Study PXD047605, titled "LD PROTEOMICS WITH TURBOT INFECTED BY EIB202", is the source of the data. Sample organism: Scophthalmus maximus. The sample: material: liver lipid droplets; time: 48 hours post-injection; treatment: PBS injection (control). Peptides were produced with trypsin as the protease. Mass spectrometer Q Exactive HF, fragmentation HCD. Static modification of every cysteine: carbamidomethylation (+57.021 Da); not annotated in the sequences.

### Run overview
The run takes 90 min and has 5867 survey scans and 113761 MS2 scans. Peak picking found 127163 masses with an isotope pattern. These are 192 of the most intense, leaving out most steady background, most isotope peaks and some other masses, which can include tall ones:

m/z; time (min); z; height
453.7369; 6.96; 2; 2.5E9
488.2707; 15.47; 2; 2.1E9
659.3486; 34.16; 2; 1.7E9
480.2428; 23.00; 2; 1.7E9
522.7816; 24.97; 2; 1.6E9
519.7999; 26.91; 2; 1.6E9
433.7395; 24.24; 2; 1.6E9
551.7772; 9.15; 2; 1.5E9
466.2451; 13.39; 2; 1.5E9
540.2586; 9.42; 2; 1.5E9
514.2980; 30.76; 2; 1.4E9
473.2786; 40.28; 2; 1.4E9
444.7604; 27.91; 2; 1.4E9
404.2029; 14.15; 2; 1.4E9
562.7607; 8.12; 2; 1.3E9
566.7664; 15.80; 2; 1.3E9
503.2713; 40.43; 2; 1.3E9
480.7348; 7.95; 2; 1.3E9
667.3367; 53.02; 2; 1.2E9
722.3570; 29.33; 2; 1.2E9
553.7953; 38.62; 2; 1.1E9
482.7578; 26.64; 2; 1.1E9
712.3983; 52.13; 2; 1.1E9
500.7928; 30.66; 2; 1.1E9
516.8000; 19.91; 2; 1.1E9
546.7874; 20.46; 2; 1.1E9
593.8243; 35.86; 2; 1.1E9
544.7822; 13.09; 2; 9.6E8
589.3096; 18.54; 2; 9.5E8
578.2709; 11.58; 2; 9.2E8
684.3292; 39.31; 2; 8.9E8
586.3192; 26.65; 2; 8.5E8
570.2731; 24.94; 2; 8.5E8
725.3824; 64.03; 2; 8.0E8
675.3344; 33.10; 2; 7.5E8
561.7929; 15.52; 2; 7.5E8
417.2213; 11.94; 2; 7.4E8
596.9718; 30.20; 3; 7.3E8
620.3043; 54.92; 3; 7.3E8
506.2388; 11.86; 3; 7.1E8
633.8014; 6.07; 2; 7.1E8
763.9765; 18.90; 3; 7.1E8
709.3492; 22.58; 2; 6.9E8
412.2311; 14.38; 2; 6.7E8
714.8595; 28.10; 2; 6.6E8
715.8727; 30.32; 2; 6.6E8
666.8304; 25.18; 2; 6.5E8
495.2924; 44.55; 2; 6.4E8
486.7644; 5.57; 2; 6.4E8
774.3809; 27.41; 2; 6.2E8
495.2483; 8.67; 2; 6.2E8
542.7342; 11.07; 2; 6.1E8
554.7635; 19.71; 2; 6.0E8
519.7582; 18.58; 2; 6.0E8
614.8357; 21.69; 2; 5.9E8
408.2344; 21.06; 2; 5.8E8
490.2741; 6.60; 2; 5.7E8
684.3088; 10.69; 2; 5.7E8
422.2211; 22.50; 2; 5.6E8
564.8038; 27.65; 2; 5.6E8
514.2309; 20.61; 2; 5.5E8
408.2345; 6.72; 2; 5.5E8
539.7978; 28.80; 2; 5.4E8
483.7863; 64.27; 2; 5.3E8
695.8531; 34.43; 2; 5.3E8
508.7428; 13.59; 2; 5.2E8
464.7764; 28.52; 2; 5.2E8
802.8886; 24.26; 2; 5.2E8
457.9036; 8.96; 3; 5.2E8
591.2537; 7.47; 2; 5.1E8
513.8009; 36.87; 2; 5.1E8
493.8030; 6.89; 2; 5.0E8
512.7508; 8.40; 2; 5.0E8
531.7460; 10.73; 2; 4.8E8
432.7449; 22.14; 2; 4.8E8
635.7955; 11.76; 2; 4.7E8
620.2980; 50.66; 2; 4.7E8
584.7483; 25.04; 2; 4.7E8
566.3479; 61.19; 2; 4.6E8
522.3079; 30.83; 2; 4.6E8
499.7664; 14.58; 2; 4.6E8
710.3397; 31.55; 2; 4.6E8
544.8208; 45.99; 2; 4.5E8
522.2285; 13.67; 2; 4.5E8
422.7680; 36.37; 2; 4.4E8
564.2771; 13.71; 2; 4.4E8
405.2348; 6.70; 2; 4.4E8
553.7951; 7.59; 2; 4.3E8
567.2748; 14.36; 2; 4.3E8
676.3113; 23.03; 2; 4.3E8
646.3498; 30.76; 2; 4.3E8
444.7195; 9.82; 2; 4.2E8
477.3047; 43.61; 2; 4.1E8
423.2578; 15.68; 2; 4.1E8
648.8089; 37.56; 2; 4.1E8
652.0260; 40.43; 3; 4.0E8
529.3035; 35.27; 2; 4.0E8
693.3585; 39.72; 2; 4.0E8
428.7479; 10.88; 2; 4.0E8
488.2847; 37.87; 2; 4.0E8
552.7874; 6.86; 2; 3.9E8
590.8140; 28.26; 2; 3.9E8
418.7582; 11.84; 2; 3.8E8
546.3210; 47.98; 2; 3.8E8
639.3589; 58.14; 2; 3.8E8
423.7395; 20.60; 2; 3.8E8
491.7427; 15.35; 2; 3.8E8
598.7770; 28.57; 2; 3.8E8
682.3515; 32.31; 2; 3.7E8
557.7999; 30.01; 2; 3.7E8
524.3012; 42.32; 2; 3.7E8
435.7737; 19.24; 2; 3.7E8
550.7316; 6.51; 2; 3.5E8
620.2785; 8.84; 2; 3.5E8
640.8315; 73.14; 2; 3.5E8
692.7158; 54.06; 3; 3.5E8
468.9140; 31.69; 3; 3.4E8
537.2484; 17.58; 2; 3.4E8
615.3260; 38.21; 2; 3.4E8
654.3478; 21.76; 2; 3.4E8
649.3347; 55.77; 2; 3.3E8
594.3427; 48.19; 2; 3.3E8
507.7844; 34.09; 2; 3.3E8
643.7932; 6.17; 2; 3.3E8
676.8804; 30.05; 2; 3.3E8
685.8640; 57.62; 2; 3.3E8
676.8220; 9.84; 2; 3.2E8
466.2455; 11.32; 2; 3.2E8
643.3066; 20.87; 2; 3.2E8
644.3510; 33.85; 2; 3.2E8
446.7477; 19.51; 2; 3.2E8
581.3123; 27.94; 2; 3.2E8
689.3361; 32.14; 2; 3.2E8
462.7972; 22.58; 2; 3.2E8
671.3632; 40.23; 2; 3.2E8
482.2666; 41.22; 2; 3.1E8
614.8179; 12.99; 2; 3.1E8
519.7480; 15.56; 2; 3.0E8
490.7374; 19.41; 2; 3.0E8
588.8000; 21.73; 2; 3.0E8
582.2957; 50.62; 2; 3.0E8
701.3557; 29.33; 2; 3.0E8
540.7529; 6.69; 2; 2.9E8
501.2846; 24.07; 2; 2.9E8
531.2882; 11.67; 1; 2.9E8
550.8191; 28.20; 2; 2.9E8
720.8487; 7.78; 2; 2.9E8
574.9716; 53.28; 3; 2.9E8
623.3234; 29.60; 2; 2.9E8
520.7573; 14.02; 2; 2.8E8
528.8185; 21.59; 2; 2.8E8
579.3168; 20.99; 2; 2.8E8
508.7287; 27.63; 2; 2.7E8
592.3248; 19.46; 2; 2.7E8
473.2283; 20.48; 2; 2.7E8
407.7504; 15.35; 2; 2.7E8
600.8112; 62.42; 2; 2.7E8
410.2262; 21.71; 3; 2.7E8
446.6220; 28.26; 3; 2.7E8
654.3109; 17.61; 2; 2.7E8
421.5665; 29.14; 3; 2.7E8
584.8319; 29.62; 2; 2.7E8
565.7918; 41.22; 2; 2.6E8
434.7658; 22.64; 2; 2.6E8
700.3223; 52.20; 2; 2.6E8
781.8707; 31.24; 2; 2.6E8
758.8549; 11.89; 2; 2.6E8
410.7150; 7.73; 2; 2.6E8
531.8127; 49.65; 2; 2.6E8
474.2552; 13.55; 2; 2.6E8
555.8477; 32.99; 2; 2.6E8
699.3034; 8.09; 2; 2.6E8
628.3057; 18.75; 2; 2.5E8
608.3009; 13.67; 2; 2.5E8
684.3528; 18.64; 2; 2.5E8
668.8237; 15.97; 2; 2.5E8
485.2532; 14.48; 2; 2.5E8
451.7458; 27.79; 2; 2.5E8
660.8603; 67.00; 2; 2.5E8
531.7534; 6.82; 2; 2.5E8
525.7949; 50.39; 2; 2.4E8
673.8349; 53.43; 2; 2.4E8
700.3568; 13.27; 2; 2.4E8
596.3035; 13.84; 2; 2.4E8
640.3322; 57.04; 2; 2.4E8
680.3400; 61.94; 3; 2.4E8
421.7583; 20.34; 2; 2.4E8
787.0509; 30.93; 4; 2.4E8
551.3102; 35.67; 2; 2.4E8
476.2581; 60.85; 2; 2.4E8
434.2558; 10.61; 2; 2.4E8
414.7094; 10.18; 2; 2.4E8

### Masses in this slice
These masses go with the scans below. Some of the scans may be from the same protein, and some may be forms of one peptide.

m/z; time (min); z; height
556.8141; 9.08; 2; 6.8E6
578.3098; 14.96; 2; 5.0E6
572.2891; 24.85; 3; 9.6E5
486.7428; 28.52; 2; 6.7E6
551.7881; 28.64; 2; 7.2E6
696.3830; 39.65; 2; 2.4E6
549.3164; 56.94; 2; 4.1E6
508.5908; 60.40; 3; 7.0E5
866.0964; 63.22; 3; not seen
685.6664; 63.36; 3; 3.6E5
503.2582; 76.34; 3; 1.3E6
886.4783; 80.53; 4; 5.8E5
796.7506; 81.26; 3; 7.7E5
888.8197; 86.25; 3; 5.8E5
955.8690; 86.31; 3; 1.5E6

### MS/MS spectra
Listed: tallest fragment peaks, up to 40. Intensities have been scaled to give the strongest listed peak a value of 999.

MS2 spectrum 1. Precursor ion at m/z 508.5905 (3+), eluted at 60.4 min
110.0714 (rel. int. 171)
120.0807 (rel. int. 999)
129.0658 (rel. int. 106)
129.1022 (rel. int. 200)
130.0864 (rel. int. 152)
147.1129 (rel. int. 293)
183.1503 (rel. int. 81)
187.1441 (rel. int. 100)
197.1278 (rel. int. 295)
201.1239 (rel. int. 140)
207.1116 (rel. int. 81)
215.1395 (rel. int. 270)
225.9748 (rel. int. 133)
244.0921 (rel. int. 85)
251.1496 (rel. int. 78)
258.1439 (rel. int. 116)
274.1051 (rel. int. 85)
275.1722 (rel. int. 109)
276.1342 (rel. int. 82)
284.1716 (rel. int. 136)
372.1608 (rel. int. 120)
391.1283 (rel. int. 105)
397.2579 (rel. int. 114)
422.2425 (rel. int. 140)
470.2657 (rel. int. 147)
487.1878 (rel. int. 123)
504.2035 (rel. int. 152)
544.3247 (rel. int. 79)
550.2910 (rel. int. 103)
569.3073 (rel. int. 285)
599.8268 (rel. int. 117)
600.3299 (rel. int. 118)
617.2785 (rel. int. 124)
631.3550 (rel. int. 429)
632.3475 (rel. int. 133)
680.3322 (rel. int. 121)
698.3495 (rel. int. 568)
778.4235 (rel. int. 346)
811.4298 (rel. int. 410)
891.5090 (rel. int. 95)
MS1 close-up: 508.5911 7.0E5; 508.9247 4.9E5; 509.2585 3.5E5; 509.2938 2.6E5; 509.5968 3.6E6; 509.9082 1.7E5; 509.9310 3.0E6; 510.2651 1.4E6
Labelled peaks: {"147.1129": "y1 +K", "284.1716": "y2 +H", "397.2579": "y3 +L", "544.3247": "y4 +F", "631.3550": "y5 +S", "778.4235": "y6 +F", "891.5090": "y7 +L", "129.1022": "y1-18", "130.0864": "y1-17", "372.1608": "b3-18", "487.1878": "b4-18", "215.1395": "a2", "244.0921": "internal-DQ", "251.1496": "internal-LH", "391.1283": "internal-M[Oxidation]DQ", "110.0714": "H immonium", "120.0807": "F immonium"}
Possible sequences:
- EIM[Oxidation]DQLFSFLHK: 99%

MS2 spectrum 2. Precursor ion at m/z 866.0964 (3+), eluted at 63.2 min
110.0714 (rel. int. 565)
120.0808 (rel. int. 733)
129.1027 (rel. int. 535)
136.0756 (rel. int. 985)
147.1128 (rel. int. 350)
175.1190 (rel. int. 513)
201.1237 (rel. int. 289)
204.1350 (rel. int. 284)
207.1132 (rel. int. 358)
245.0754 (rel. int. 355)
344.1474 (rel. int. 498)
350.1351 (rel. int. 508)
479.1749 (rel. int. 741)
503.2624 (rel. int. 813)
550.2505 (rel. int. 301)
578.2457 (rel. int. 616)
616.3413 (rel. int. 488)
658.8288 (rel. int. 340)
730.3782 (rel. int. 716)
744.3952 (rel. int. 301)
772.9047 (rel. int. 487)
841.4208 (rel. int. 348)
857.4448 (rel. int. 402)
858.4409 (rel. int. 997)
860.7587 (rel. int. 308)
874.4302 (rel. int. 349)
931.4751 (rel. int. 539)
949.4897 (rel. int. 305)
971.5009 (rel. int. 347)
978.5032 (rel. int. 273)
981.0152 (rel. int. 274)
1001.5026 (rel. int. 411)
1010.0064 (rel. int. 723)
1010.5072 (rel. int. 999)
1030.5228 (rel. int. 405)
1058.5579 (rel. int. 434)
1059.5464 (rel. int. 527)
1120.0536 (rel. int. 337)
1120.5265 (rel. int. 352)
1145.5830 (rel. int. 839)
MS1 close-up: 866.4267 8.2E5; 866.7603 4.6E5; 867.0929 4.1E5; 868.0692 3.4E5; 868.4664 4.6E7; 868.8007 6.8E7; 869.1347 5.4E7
Labelled peaks: {"147.1128": "y1 +K", "204.1350": "y2 +G", "503.2624": "y5 +GNQ", "616.3413": "y6 +L", "730.3782": "y7 +N", "858.4409": "y8 +Q", "1058.5579": "y10 +SI", "1145.5830": "y11 +S", "744.3952": "y14^2+ +TLQ", "1010.0064": "y19^2+", "1059.5464": "y20^2+ +V", "350.1351": "b3 +AYD", "479.1749": "b4 +E", "578.2457": "b5 +V", "129.1027": "y1-18", "841.4208": "y8-17", "1001.5026": "y19-17^2+", "207.1132": "a2", "550.2505": "a5", "201.1237": "internal-SL", "245.0754": "internal-DE", "344.1474": "internal-DEV", "136.0756": "Y immonium", "1010.5072": "y19^2+ isotope"}
Possible sequences:
- AYDEVPM[Oxidation]SLSTLQSSIQNLGNQGK: 90%

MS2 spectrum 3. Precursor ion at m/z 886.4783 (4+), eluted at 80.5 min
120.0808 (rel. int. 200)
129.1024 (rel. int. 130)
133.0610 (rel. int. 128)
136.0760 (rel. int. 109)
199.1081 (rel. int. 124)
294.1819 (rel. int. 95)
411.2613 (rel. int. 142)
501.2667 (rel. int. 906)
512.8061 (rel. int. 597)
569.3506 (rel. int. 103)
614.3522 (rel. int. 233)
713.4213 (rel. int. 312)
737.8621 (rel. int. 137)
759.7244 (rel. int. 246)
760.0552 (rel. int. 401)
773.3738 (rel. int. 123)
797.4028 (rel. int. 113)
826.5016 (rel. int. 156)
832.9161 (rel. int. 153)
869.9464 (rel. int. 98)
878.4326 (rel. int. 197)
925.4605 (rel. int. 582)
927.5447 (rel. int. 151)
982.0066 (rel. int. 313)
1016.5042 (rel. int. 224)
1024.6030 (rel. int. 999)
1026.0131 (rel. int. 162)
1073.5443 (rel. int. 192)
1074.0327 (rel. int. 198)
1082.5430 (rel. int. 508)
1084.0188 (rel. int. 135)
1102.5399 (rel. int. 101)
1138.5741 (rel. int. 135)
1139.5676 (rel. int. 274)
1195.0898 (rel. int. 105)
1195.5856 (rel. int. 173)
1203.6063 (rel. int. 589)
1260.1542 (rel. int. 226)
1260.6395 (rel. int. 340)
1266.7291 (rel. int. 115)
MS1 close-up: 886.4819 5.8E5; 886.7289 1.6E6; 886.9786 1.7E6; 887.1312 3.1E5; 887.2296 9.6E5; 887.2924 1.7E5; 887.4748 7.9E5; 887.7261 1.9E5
Labelled peaks: {"501.2667": "y4", "614.3522": "y5 +I", "713.4213": "y6 +V", "826.5016": "y7 +I", "927.5447": "y8 +T", "1024.6030": "y9 +P", "512.8061": "y9^2+", "569.3506": "y10^2+ +L", "1266.7291": "y11 +E", "797.4028": "b14^2+", "832.9161": "b15^2+ +A", "925.4605": "b17^2+ +GQ", "982.0066": "b18^2+ +I", "1082.5430": "b20^2+ +SN", "759.7244": "b21^3+ +L", "1203.6063": "b22^2+ +E", "1260.1542": "b23^2+ +L", "129.1024": "y1-18", "1016.5042": "b19-18^2+", "1073.5443": "b20-18^2+", "1074.0327": "b20-17^2+", "1195.0898": "b22-17^2+", "199.1081": "internal-PT", "411.2613": "internal-PTIV", "120.0808": "F immonium", "760.0552": "b21^3+ isotope", "1195.5856": "b22-17^2+ isotope"}
Possible sequences:
- SFTIGEHTIDLHEIAGQISNLELPTIVIPEQK: 90%

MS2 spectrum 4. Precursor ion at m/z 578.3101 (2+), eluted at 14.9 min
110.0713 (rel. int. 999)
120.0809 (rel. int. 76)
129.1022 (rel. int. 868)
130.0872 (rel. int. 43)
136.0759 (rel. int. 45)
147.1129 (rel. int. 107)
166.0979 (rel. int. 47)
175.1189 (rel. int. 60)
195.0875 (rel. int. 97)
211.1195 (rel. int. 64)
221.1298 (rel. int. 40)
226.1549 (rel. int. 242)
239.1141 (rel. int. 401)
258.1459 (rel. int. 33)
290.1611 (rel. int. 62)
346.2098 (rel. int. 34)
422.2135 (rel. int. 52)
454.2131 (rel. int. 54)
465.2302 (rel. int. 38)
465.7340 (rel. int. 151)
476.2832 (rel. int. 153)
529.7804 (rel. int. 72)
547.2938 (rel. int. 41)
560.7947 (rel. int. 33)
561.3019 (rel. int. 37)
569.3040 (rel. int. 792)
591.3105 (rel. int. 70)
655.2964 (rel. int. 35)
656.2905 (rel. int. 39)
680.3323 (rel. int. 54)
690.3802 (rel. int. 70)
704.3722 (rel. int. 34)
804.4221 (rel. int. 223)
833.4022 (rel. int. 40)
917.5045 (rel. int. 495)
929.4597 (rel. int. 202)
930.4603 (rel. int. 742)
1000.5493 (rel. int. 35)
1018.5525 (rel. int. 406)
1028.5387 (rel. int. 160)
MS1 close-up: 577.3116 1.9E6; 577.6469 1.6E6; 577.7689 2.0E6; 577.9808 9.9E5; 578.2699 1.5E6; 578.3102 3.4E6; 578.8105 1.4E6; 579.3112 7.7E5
Labelled peaks: {"175.1189": "y1 +R", "476.2832": "y4 +ITS", "591.3105": "y5 +D", "690.3802": "y6 +V", "804.4221": "y7 +N", "917.5045": "y8 +L", "1018.5525": "y9 +T", "239.1141": "b2 +HT", "680.3323": "b6", "1000.5493": "y9-18", "547.2938": "b5-18", "211.1195": "a2", "569.3040": "p-18^2+", "110.0713": "H immonium"}
Possible sequences:
- HTLNVDITSR: 99%

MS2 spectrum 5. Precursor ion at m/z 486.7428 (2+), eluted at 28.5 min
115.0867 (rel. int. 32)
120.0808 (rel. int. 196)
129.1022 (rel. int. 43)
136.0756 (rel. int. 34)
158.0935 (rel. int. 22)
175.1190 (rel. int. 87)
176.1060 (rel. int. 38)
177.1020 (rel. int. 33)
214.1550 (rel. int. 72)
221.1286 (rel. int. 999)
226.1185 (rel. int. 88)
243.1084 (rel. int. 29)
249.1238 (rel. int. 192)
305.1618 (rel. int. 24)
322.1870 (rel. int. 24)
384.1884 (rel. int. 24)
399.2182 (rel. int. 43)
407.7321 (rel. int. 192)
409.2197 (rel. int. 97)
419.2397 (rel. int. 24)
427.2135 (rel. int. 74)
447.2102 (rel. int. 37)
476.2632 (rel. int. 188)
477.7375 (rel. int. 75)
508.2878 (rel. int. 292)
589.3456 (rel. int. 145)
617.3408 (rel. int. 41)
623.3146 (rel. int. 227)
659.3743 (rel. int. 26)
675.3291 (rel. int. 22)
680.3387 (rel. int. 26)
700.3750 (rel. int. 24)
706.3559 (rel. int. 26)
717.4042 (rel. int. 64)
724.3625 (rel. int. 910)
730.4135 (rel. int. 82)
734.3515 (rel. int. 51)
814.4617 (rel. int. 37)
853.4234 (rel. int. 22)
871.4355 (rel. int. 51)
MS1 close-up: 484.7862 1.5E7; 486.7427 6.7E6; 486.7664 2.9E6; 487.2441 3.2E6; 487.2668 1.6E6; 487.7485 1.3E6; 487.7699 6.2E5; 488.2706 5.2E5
Labelled peaks: {"175.1190": "y1 +R", "322.1870": "y2 +F", "409.2197": "y3 +S", "508.2878": "y4 +V", "623.3146": "y5 +D", "724.3625": "y6 +T", "871.4355": "y7 +F", "249.1238": "b2 +TF", "158.0935": "y1-17", "305.1618": "y2-17", "706.3559": "y6-18", "853.4234": "y7-18", "427.2135": "y7-18^2+", "221.1286": "a2", "477.7375": "p-18^2+", "120.0808": "F immonium"}
Possible sequences:
- TFTDVSFR: 99%

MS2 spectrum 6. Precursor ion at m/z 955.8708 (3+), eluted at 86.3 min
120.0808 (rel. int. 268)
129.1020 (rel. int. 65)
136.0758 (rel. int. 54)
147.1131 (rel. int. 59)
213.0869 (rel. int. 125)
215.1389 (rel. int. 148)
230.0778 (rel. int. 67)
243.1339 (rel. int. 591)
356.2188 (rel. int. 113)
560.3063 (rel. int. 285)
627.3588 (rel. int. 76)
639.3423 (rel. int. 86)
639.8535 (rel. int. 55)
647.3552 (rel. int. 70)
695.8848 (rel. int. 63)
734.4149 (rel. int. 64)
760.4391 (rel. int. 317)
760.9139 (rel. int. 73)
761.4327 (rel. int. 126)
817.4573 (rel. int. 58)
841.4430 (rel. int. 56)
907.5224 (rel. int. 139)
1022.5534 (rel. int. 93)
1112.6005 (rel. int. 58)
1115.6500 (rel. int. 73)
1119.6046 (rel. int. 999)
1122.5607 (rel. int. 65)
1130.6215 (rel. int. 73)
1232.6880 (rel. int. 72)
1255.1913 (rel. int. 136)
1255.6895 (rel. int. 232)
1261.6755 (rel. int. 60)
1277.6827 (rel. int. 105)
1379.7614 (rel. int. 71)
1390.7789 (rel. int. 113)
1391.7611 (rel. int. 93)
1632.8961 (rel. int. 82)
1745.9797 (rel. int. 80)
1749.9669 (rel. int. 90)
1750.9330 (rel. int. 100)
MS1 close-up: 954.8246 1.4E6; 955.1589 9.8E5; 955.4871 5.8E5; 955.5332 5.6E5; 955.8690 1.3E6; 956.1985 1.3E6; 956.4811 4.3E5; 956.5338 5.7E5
Labelled peaks: {"147.1131": "y1 +K", "907.5224": "y9", "1022.5534": "y10 +D", "1119.6046": "y11 +P", "560.3063": "y11^2+", "1232.6880": "y12 +I", "1379.7614": "y13 +F", "1255.1913": "y24^2+", "243.1339": "b2 +IE", "356.2188": "b3 +I", "1115.6500": "b10", "1632.8961": "b15", "1745.9797": "b16 +I", "129.1020": "y1-18", "734.4149": "b7-18", "215.1389": "a2", "213.0869": "internal-PD", "647.3552": "internal-PDIALH", "120.0808": "F immonium", "1255.6895": "y24^2+ isotope"}
Possible sequences:
- IEIPDIALHLPSSVFIPDFGALSATLK selected as M+1: 90%

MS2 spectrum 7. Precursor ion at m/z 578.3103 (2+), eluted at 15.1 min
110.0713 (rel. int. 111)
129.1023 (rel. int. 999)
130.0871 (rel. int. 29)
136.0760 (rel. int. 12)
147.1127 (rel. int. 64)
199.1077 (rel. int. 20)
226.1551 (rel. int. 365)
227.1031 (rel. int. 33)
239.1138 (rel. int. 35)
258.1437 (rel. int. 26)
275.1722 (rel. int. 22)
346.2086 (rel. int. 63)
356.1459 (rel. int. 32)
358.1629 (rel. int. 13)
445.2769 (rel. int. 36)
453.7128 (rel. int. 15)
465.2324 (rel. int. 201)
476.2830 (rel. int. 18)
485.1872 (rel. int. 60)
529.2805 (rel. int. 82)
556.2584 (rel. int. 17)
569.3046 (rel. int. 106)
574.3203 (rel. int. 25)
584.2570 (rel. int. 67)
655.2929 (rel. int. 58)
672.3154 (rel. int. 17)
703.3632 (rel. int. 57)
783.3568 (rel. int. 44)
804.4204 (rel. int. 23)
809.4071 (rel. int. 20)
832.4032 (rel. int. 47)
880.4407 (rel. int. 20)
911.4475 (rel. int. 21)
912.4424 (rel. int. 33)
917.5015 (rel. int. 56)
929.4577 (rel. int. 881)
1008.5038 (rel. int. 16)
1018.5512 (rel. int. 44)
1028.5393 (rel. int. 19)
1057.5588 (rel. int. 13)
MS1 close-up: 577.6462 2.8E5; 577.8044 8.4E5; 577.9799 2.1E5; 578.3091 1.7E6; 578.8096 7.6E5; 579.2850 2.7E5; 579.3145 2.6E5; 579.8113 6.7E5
Same precursor as scan 4 and at about the same time. Shared peaks include that scan's b2, y4, y7, y8 and y9.
Labelled peaks: {"476.2830": "y4", "804.4204": "y7 +NVD", "917.5015": "y8 +L", "1018.5512": "y9 +T", "239.1138": "b2 +HT", "569.3046": "p-18^2+", "110.0713": "H immonium"}
Possible sequences:
- HTLNVDITSR: 90%

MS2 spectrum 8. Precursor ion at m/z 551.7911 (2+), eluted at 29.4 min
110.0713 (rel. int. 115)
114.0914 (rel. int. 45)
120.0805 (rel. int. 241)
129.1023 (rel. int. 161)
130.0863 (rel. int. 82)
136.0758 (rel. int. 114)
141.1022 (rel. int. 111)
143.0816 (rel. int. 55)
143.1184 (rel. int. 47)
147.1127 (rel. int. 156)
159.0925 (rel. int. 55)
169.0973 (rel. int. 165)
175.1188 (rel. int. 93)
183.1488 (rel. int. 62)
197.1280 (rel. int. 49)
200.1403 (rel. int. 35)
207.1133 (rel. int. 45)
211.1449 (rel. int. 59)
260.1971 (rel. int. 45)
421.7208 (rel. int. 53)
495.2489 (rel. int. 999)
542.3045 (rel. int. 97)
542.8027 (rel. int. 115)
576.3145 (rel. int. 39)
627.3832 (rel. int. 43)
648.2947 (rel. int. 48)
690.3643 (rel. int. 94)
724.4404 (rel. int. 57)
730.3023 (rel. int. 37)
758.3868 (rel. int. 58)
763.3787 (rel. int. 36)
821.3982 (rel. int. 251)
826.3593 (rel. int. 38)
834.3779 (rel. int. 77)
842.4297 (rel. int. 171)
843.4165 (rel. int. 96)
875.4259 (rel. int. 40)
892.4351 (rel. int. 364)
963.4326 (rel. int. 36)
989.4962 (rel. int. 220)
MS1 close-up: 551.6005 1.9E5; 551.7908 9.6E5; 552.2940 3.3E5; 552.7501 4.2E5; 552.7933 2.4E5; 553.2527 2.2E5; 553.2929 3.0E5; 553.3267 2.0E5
Labelled peaks: {"147.1127": "y1 +K", "260.1971": "y2 +L", "576.3145": "y5 +NAM", "690.3643": "y6 +N", "821.3982": "y7 +M", "892.4351": "y8 +A", "989.4962": "y9 +P", "495.2489": "y9^2+", "211.1449": "b2 +IP", "129.1023": "y1-18", "130.0863": "y1-17", "875.4259": "y8-17", "826.3593": "b8-17", "183.1488": "a2", "141.1022": "internal-PA-28", "169.0973": "internal-PA"}
Possible sequences:
- IPAMNNAMLK: 99%

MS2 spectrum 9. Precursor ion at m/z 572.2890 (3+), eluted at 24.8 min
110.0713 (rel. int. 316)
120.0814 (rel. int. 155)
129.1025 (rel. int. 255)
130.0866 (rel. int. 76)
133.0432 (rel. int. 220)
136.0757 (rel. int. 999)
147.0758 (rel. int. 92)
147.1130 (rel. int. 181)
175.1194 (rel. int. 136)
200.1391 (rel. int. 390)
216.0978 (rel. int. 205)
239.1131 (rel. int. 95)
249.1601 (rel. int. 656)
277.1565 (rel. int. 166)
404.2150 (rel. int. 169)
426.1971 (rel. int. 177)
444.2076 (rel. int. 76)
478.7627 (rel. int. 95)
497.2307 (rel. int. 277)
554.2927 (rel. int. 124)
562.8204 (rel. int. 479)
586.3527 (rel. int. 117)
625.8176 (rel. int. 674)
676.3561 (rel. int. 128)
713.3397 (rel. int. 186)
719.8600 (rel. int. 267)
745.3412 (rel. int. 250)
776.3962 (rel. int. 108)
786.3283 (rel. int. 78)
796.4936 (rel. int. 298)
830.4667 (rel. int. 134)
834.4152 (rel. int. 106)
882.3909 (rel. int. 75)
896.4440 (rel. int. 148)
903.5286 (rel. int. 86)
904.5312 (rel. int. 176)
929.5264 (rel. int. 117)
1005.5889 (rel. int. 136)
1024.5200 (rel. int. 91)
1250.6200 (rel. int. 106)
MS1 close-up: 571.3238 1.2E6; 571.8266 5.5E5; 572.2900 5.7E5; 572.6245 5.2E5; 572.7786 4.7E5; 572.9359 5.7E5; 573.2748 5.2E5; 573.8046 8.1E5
Labelled peaks: {"147.1130": "y1 +K", "896.4440": "y8", "1024.5200": "y9 +K", "1250.6200": "y11 +PE", "625.8176": "y11^2+", "719.8600": "y13^2+ +ST", "776.3962": "y14^2+ +L", "277.1565": "b2 +YL", "129.1025": "y1-18", "130.0866": "y1-17", "200.1391": "y2-18", "249.1601": "a2", "120.0814": "F immonium", "136.0757": "Y immonium"}
Possible sequences:
- YLSTPEKDTDVFTAK: 90%

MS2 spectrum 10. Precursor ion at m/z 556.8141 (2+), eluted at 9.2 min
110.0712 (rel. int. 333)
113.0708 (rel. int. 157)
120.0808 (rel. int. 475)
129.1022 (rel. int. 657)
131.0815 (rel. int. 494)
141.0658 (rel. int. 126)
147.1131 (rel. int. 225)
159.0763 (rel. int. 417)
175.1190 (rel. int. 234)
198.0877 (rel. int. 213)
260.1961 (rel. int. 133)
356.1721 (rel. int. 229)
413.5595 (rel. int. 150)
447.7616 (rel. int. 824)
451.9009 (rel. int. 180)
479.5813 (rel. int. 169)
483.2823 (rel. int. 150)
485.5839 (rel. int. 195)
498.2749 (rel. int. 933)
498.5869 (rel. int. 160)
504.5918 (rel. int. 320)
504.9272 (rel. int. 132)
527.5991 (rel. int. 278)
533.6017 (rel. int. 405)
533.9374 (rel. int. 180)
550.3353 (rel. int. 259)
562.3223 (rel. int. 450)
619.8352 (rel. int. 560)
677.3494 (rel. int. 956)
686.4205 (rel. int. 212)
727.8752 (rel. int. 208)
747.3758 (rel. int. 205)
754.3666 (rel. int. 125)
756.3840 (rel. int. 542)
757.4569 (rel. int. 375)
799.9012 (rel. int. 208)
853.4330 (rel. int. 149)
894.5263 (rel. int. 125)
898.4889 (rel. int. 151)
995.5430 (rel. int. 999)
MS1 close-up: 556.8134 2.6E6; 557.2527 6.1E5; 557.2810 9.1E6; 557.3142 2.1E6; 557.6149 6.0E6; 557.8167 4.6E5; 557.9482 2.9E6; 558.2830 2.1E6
Labelled peaks: {"147.1131": "y1 +K", "260.1961": "y2 +L", "686.4205": "y6", "757.4569": "y7 +A", "447.7616": "y8^2+ +H", "483.2823": "y9^2+ +A", "356.1721": "b3 +FAH", "754.3666": "b7", "853.4330": "b8 +V", "129.1022": "y1-18", "110.0712": "H immonium", "120.0808": "F immonium"}
Possible sequences:
- FAHAAQQVLK: 99%

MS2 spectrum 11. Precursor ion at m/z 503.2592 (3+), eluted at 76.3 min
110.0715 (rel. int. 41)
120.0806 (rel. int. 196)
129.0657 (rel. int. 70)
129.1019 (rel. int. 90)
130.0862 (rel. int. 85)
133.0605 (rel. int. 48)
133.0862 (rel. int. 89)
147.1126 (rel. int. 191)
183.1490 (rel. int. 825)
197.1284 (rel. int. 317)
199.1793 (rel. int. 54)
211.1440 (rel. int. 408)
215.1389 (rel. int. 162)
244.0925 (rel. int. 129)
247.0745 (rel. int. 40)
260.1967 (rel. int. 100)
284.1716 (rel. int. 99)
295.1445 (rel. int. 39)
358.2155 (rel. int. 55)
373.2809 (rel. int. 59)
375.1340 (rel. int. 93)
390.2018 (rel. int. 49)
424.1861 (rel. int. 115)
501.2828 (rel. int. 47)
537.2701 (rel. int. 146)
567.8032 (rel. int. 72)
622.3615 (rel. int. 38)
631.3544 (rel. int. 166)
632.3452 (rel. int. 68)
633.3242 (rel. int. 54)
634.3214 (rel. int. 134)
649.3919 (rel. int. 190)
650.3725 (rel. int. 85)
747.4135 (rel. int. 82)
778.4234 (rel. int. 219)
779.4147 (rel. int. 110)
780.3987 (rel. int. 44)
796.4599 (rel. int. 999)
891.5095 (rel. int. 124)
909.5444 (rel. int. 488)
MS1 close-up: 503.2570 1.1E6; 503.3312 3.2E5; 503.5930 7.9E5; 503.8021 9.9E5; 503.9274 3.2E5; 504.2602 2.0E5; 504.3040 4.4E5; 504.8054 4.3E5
Relative to scan 1, this peptide measures about 15.99 Da lighter. The peaks in common include that scan's y1, y2, y5, y6 and y7.
Labelled peaks: {"147.1126": "y1 +K", "284.1716": "y2 +H", "631.3544": "y5 +SFL", "778.4234": "y6 +F", "891.5095": "y7 +L", "567.8032": "y9^2+ +DQ", "633.3242": "y10^2+ +M", "129.1019": "y1-18", "130.0862": "y1-17", "501.2828": "y8-18^2+", "215.1389": "a2", "375.1340": "internal-MDQ", "110.0715": "H immonium", "120.0806": "F immonium"}
Possible sequences:
- EIMDQLFSFLHK: 99%

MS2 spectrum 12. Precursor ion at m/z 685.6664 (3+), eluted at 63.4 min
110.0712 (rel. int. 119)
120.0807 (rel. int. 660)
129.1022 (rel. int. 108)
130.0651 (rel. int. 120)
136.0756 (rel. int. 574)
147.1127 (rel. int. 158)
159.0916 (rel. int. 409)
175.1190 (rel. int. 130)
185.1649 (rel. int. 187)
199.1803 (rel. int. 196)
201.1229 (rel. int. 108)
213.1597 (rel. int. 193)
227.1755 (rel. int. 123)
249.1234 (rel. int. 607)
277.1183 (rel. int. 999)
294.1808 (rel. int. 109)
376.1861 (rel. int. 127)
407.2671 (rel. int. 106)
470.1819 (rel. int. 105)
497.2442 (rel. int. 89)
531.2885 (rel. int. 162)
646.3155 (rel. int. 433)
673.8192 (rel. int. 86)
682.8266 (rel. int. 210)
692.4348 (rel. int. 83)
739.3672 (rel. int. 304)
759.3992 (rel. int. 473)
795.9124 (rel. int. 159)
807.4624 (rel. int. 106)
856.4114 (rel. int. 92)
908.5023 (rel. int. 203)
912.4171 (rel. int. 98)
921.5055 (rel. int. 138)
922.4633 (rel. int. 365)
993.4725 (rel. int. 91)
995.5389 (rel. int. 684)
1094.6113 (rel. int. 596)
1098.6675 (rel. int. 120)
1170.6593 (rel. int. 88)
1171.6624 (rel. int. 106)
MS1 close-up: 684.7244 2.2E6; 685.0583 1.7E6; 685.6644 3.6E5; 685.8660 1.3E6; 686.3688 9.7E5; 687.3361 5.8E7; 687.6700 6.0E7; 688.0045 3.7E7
Labelled peaks: no ion series assigned
Possible sequences: none found
A peptide near this m/z would explain some peaks: FEVSTDSVVLFK/2 at m/z 685.87, with y1 147.1127, b2 277.1183, y2 294.1808, b3 376.1861, y3 407.2671, y6 692.4348, y7 807.4624, y8 908.5023, y9 995.5389, y10 1094.6113

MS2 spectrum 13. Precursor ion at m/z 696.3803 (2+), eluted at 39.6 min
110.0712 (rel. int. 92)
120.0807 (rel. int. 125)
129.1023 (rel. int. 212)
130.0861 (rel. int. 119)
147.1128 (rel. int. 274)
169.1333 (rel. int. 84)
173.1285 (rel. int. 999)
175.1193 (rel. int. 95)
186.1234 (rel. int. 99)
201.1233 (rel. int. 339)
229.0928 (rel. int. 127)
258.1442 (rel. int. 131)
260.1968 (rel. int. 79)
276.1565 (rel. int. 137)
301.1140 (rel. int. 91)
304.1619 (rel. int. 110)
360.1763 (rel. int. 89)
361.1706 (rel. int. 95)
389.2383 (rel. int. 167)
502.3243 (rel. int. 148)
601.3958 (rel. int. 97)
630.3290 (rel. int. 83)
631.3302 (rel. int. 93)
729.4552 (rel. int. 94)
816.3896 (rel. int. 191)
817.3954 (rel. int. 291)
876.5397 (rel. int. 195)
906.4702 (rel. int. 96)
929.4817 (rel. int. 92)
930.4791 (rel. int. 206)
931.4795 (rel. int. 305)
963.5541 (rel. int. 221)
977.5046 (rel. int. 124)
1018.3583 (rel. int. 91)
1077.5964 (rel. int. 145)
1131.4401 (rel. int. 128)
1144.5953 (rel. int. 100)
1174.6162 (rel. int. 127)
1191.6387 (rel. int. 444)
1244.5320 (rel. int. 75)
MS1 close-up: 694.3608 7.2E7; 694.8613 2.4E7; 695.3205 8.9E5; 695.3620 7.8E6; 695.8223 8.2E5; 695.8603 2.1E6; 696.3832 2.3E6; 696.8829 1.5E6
Labelled peaks: {"147.1128": "y1 +K", "276.1565": "y2 +E", "389.2383": "y3 +I", "502.3243": "y4 +I", "601.3958": "y5 +V", "729.4552": "y6 +Q", "963.5541": "y8 +SF", "1077.5964": "y9 +N", "1191.6387": "y10 +N", "201.1233": "b2 +TV", "129.1023": "y1-18", "130.0861": "y1-17", "258.1442": "y2-18", "1174.6162": "y10-17", "173.1285": "a2", "229.0928": "internal-NN", "120.0807": "F immonium"}
Possible sequences:
- TVNNSFQVIIEK: 99%

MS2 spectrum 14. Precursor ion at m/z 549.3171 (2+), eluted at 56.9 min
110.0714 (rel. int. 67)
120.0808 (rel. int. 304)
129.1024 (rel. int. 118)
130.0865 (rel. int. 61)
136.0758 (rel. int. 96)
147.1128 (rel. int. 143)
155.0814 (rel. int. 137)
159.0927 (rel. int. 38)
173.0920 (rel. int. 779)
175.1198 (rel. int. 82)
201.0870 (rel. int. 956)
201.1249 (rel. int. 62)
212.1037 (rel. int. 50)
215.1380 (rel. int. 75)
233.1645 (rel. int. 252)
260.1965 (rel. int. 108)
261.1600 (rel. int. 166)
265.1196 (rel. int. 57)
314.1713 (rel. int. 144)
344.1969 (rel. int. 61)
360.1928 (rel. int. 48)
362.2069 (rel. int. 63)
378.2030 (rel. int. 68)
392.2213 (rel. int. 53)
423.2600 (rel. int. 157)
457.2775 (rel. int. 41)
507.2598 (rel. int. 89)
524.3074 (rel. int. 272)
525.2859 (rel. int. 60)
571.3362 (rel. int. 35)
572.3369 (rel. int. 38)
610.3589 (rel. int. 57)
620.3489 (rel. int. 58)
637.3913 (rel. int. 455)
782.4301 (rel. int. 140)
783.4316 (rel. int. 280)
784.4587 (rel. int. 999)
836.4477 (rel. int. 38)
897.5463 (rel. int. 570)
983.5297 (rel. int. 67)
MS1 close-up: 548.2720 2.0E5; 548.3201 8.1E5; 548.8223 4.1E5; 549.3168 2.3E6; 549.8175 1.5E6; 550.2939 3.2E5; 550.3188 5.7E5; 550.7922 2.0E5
Labelled peaks: {"147.1128": "y1 +K", "260.1965": "y2 +L", "423.2600": "y3 +Y", "524.3074": "y4 +T", "637.3913": "y5 +L", "784.4587": "y6 +F", "897.5463": "y7 +I", "201.0870": "b2 +AE", "314.1713": "b3 +I", "129.1024": "y1-18", "130.0865": "y1-17", "173.0920": "a2", "215.1380": "internal-LT", "233.1645": "internal-IF-28", "261.1600": "internal-IF", "265.1196": "internal-TY", "344.1969": "internal-FLT-18", "360.1928": "internal-LTY-18", "362.2069": "internal-FLT", "378.2030": "internal-LTY", "120.0808": "F immonium", "136.0758": "Y immonium"}
Possible sequences:
- AEIFLTYLK: 99%

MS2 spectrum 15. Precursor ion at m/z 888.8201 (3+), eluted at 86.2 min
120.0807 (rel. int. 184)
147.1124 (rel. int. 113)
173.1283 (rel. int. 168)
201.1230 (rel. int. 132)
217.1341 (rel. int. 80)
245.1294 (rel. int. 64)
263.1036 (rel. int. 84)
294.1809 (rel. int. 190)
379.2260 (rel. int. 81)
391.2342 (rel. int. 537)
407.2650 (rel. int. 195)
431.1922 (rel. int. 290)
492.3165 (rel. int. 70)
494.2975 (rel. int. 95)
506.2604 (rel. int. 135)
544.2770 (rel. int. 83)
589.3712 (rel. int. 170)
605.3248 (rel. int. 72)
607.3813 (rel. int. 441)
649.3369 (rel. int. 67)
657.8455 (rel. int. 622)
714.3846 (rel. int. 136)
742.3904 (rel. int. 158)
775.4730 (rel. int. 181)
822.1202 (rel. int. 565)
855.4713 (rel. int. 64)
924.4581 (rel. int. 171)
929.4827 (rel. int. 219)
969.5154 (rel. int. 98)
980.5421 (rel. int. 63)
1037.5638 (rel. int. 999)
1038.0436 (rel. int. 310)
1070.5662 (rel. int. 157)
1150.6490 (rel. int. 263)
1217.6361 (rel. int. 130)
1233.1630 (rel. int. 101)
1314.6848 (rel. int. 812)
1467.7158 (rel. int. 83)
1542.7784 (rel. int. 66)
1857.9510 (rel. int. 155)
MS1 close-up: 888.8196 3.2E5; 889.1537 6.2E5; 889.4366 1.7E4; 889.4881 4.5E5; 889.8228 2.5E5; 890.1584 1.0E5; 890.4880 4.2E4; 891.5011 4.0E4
Labelled peaks: {"147.1124": "y1 +K", "294.1809": "y2 +F", "391.2342": "y3 +P", "506.2604": "y4 +D", "605.3248": "y5 +V", "742.3904": "y6 +H", "855.4713": "y7 +L", "969.5154": "y8 +N", "1070.5662": "y9 +T", "1217.6361": "y10 +F", "1314.6848": "y11 +P", "657.8455": "y11^2+", "714.3846": "y12^2+ +L", "1857.9510": "y16", "929.4827": "y16^2+", "201.1230": "b2 +SL", "494.2975": "b5 +PPV", "607.3813": "b6 +I", "649.3369": "y11-17^2+", "589.3712": "b6-18", "173.1283": "a2", "217.1341": "internal-PF-28", "245.1294": "internal-PF", "263.1036": "internal-FD", "407.2650": "internal-LPPV", "431.1922": "internal-PAFD", "544.2770": "internal-PAFDL", "120.0807": "F immonium"}
Possible sequences:
- SLPPVISIPAFDLPFTNLHVDPFK: 99%

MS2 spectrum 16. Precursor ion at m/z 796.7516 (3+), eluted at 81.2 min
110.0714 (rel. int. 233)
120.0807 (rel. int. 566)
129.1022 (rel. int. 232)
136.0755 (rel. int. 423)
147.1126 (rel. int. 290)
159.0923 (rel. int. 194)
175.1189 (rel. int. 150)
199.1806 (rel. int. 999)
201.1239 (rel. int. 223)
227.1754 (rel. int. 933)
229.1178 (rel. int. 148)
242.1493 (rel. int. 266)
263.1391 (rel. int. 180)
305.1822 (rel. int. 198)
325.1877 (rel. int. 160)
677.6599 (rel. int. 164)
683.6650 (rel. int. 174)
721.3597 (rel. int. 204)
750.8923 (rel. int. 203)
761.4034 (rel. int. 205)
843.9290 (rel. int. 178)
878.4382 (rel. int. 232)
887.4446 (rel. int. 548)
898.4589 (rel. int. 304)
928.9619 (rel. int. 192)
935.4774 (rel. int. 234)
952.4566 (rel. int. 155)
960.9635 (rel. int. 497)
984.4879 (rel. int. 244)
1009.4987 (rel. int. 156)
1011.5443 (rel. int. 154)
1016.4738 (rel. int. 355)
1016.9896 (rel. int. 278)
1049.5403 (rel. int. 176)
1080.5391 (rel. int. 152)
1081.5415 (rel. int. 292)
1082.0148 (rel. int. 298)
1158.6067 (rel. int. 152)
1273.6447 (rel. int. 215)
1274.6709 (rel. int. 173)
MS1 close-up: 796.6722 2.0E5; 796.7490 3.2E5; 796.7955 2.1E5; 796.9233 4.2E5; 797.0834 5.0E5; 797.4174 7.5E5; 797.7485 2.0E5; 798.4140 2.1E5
Labelled peaks: {"147.1126": "y1 +K", "305.1822": "y3 +GT", "761.4034": "y7", "898.4589": "y8 +H", "1011.5443": "y9 +L", "1158.6067": "y10 +F", "1273.6447": "y11 +D", "750.8923": "y13^2+ +NL", "843.9290": "y14^2+ +W", "887.4446": "y15^2+ +S", "960.9635": "y16^2+ +M[Oxidation]", "683.6650": "y17^3+ +Q", "1081.5415": "y18^2+ +L", "721.3597": "y18^3+", "227.1754": "b2 +LL", "129.1022": "y1-18", "878.4382": "y15-18^2+", "928.9619": "y16-64^2+", "952.4566": "y16-17^2+", "1016.4738": "y17-17^2+", "1049.5403": "y18-64^2+", "984.4879": "b8-18", "199.1806": "a2", "201.1239": "internal-LD-28", "229.1178": "internal-LD", "242.1493": "internal-LQ", "110.0714": "H immonium", "120.0807": "F immonium", "159.0923": "W immonium"}
Possible sequences:
- LLLQM[Oxidation]SWNLDFLHDVIEGTK: 99%

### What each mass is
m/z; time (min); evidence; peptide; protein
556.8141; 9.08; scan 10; FAHAAQQVLK; apoba
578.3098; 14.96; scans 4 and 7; HTLNVDITSR; apoba
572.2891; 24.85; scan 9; YLSTPEKDTDVFTAK; apoba
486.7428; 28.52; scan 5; TFTDVSFR; apoba
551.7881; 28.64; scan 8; IPAMNNAMLK; apoba
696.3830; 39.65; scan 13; TVNNSFQVIIEK; apoba
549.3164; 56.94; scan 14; AEIFLTYLK; apoba
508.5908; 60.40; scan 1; EIM[Oxidation]DQLFSFLHK; apoba
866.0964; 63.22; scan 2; AYDEVPM[Oxidation]SLSTLQSSIQNLGNQGK; apoba
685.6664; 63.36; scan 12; no label; -
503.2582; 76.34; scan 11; EIMDQLFSFLHK; apoba
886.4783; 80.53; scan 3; SFTIGEHTIDLHEIAGQISNLELPTIVIPEQK; apoba
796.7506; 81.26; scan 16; LLLQM[Oxidation]SWNLDFLHDVIEGTK; apoba
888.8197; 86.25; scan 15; SLPPVISIPAFDLPFTNLHVDPFK; apoba
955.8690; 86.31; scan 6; IEIPDIALHLPSSVFIPDFGALSATLK selected as M+1; apoba

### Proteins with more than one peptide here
- Scans 1, 2, 3, 4, 5, 6, 7, 8, 9, 10, 11, 13, 14, 15 and 16: 13 peptides of Vitellogenin domain-containing protein (apoba, A0A8D3CAT6). These scans cover residues 3702-3725, 3790-3848, 3942-3959, 3999-4013, 4022-4041, 4044-4053, 4085-4108, 4130-4139 and 4223-4255 of its 4376 residues.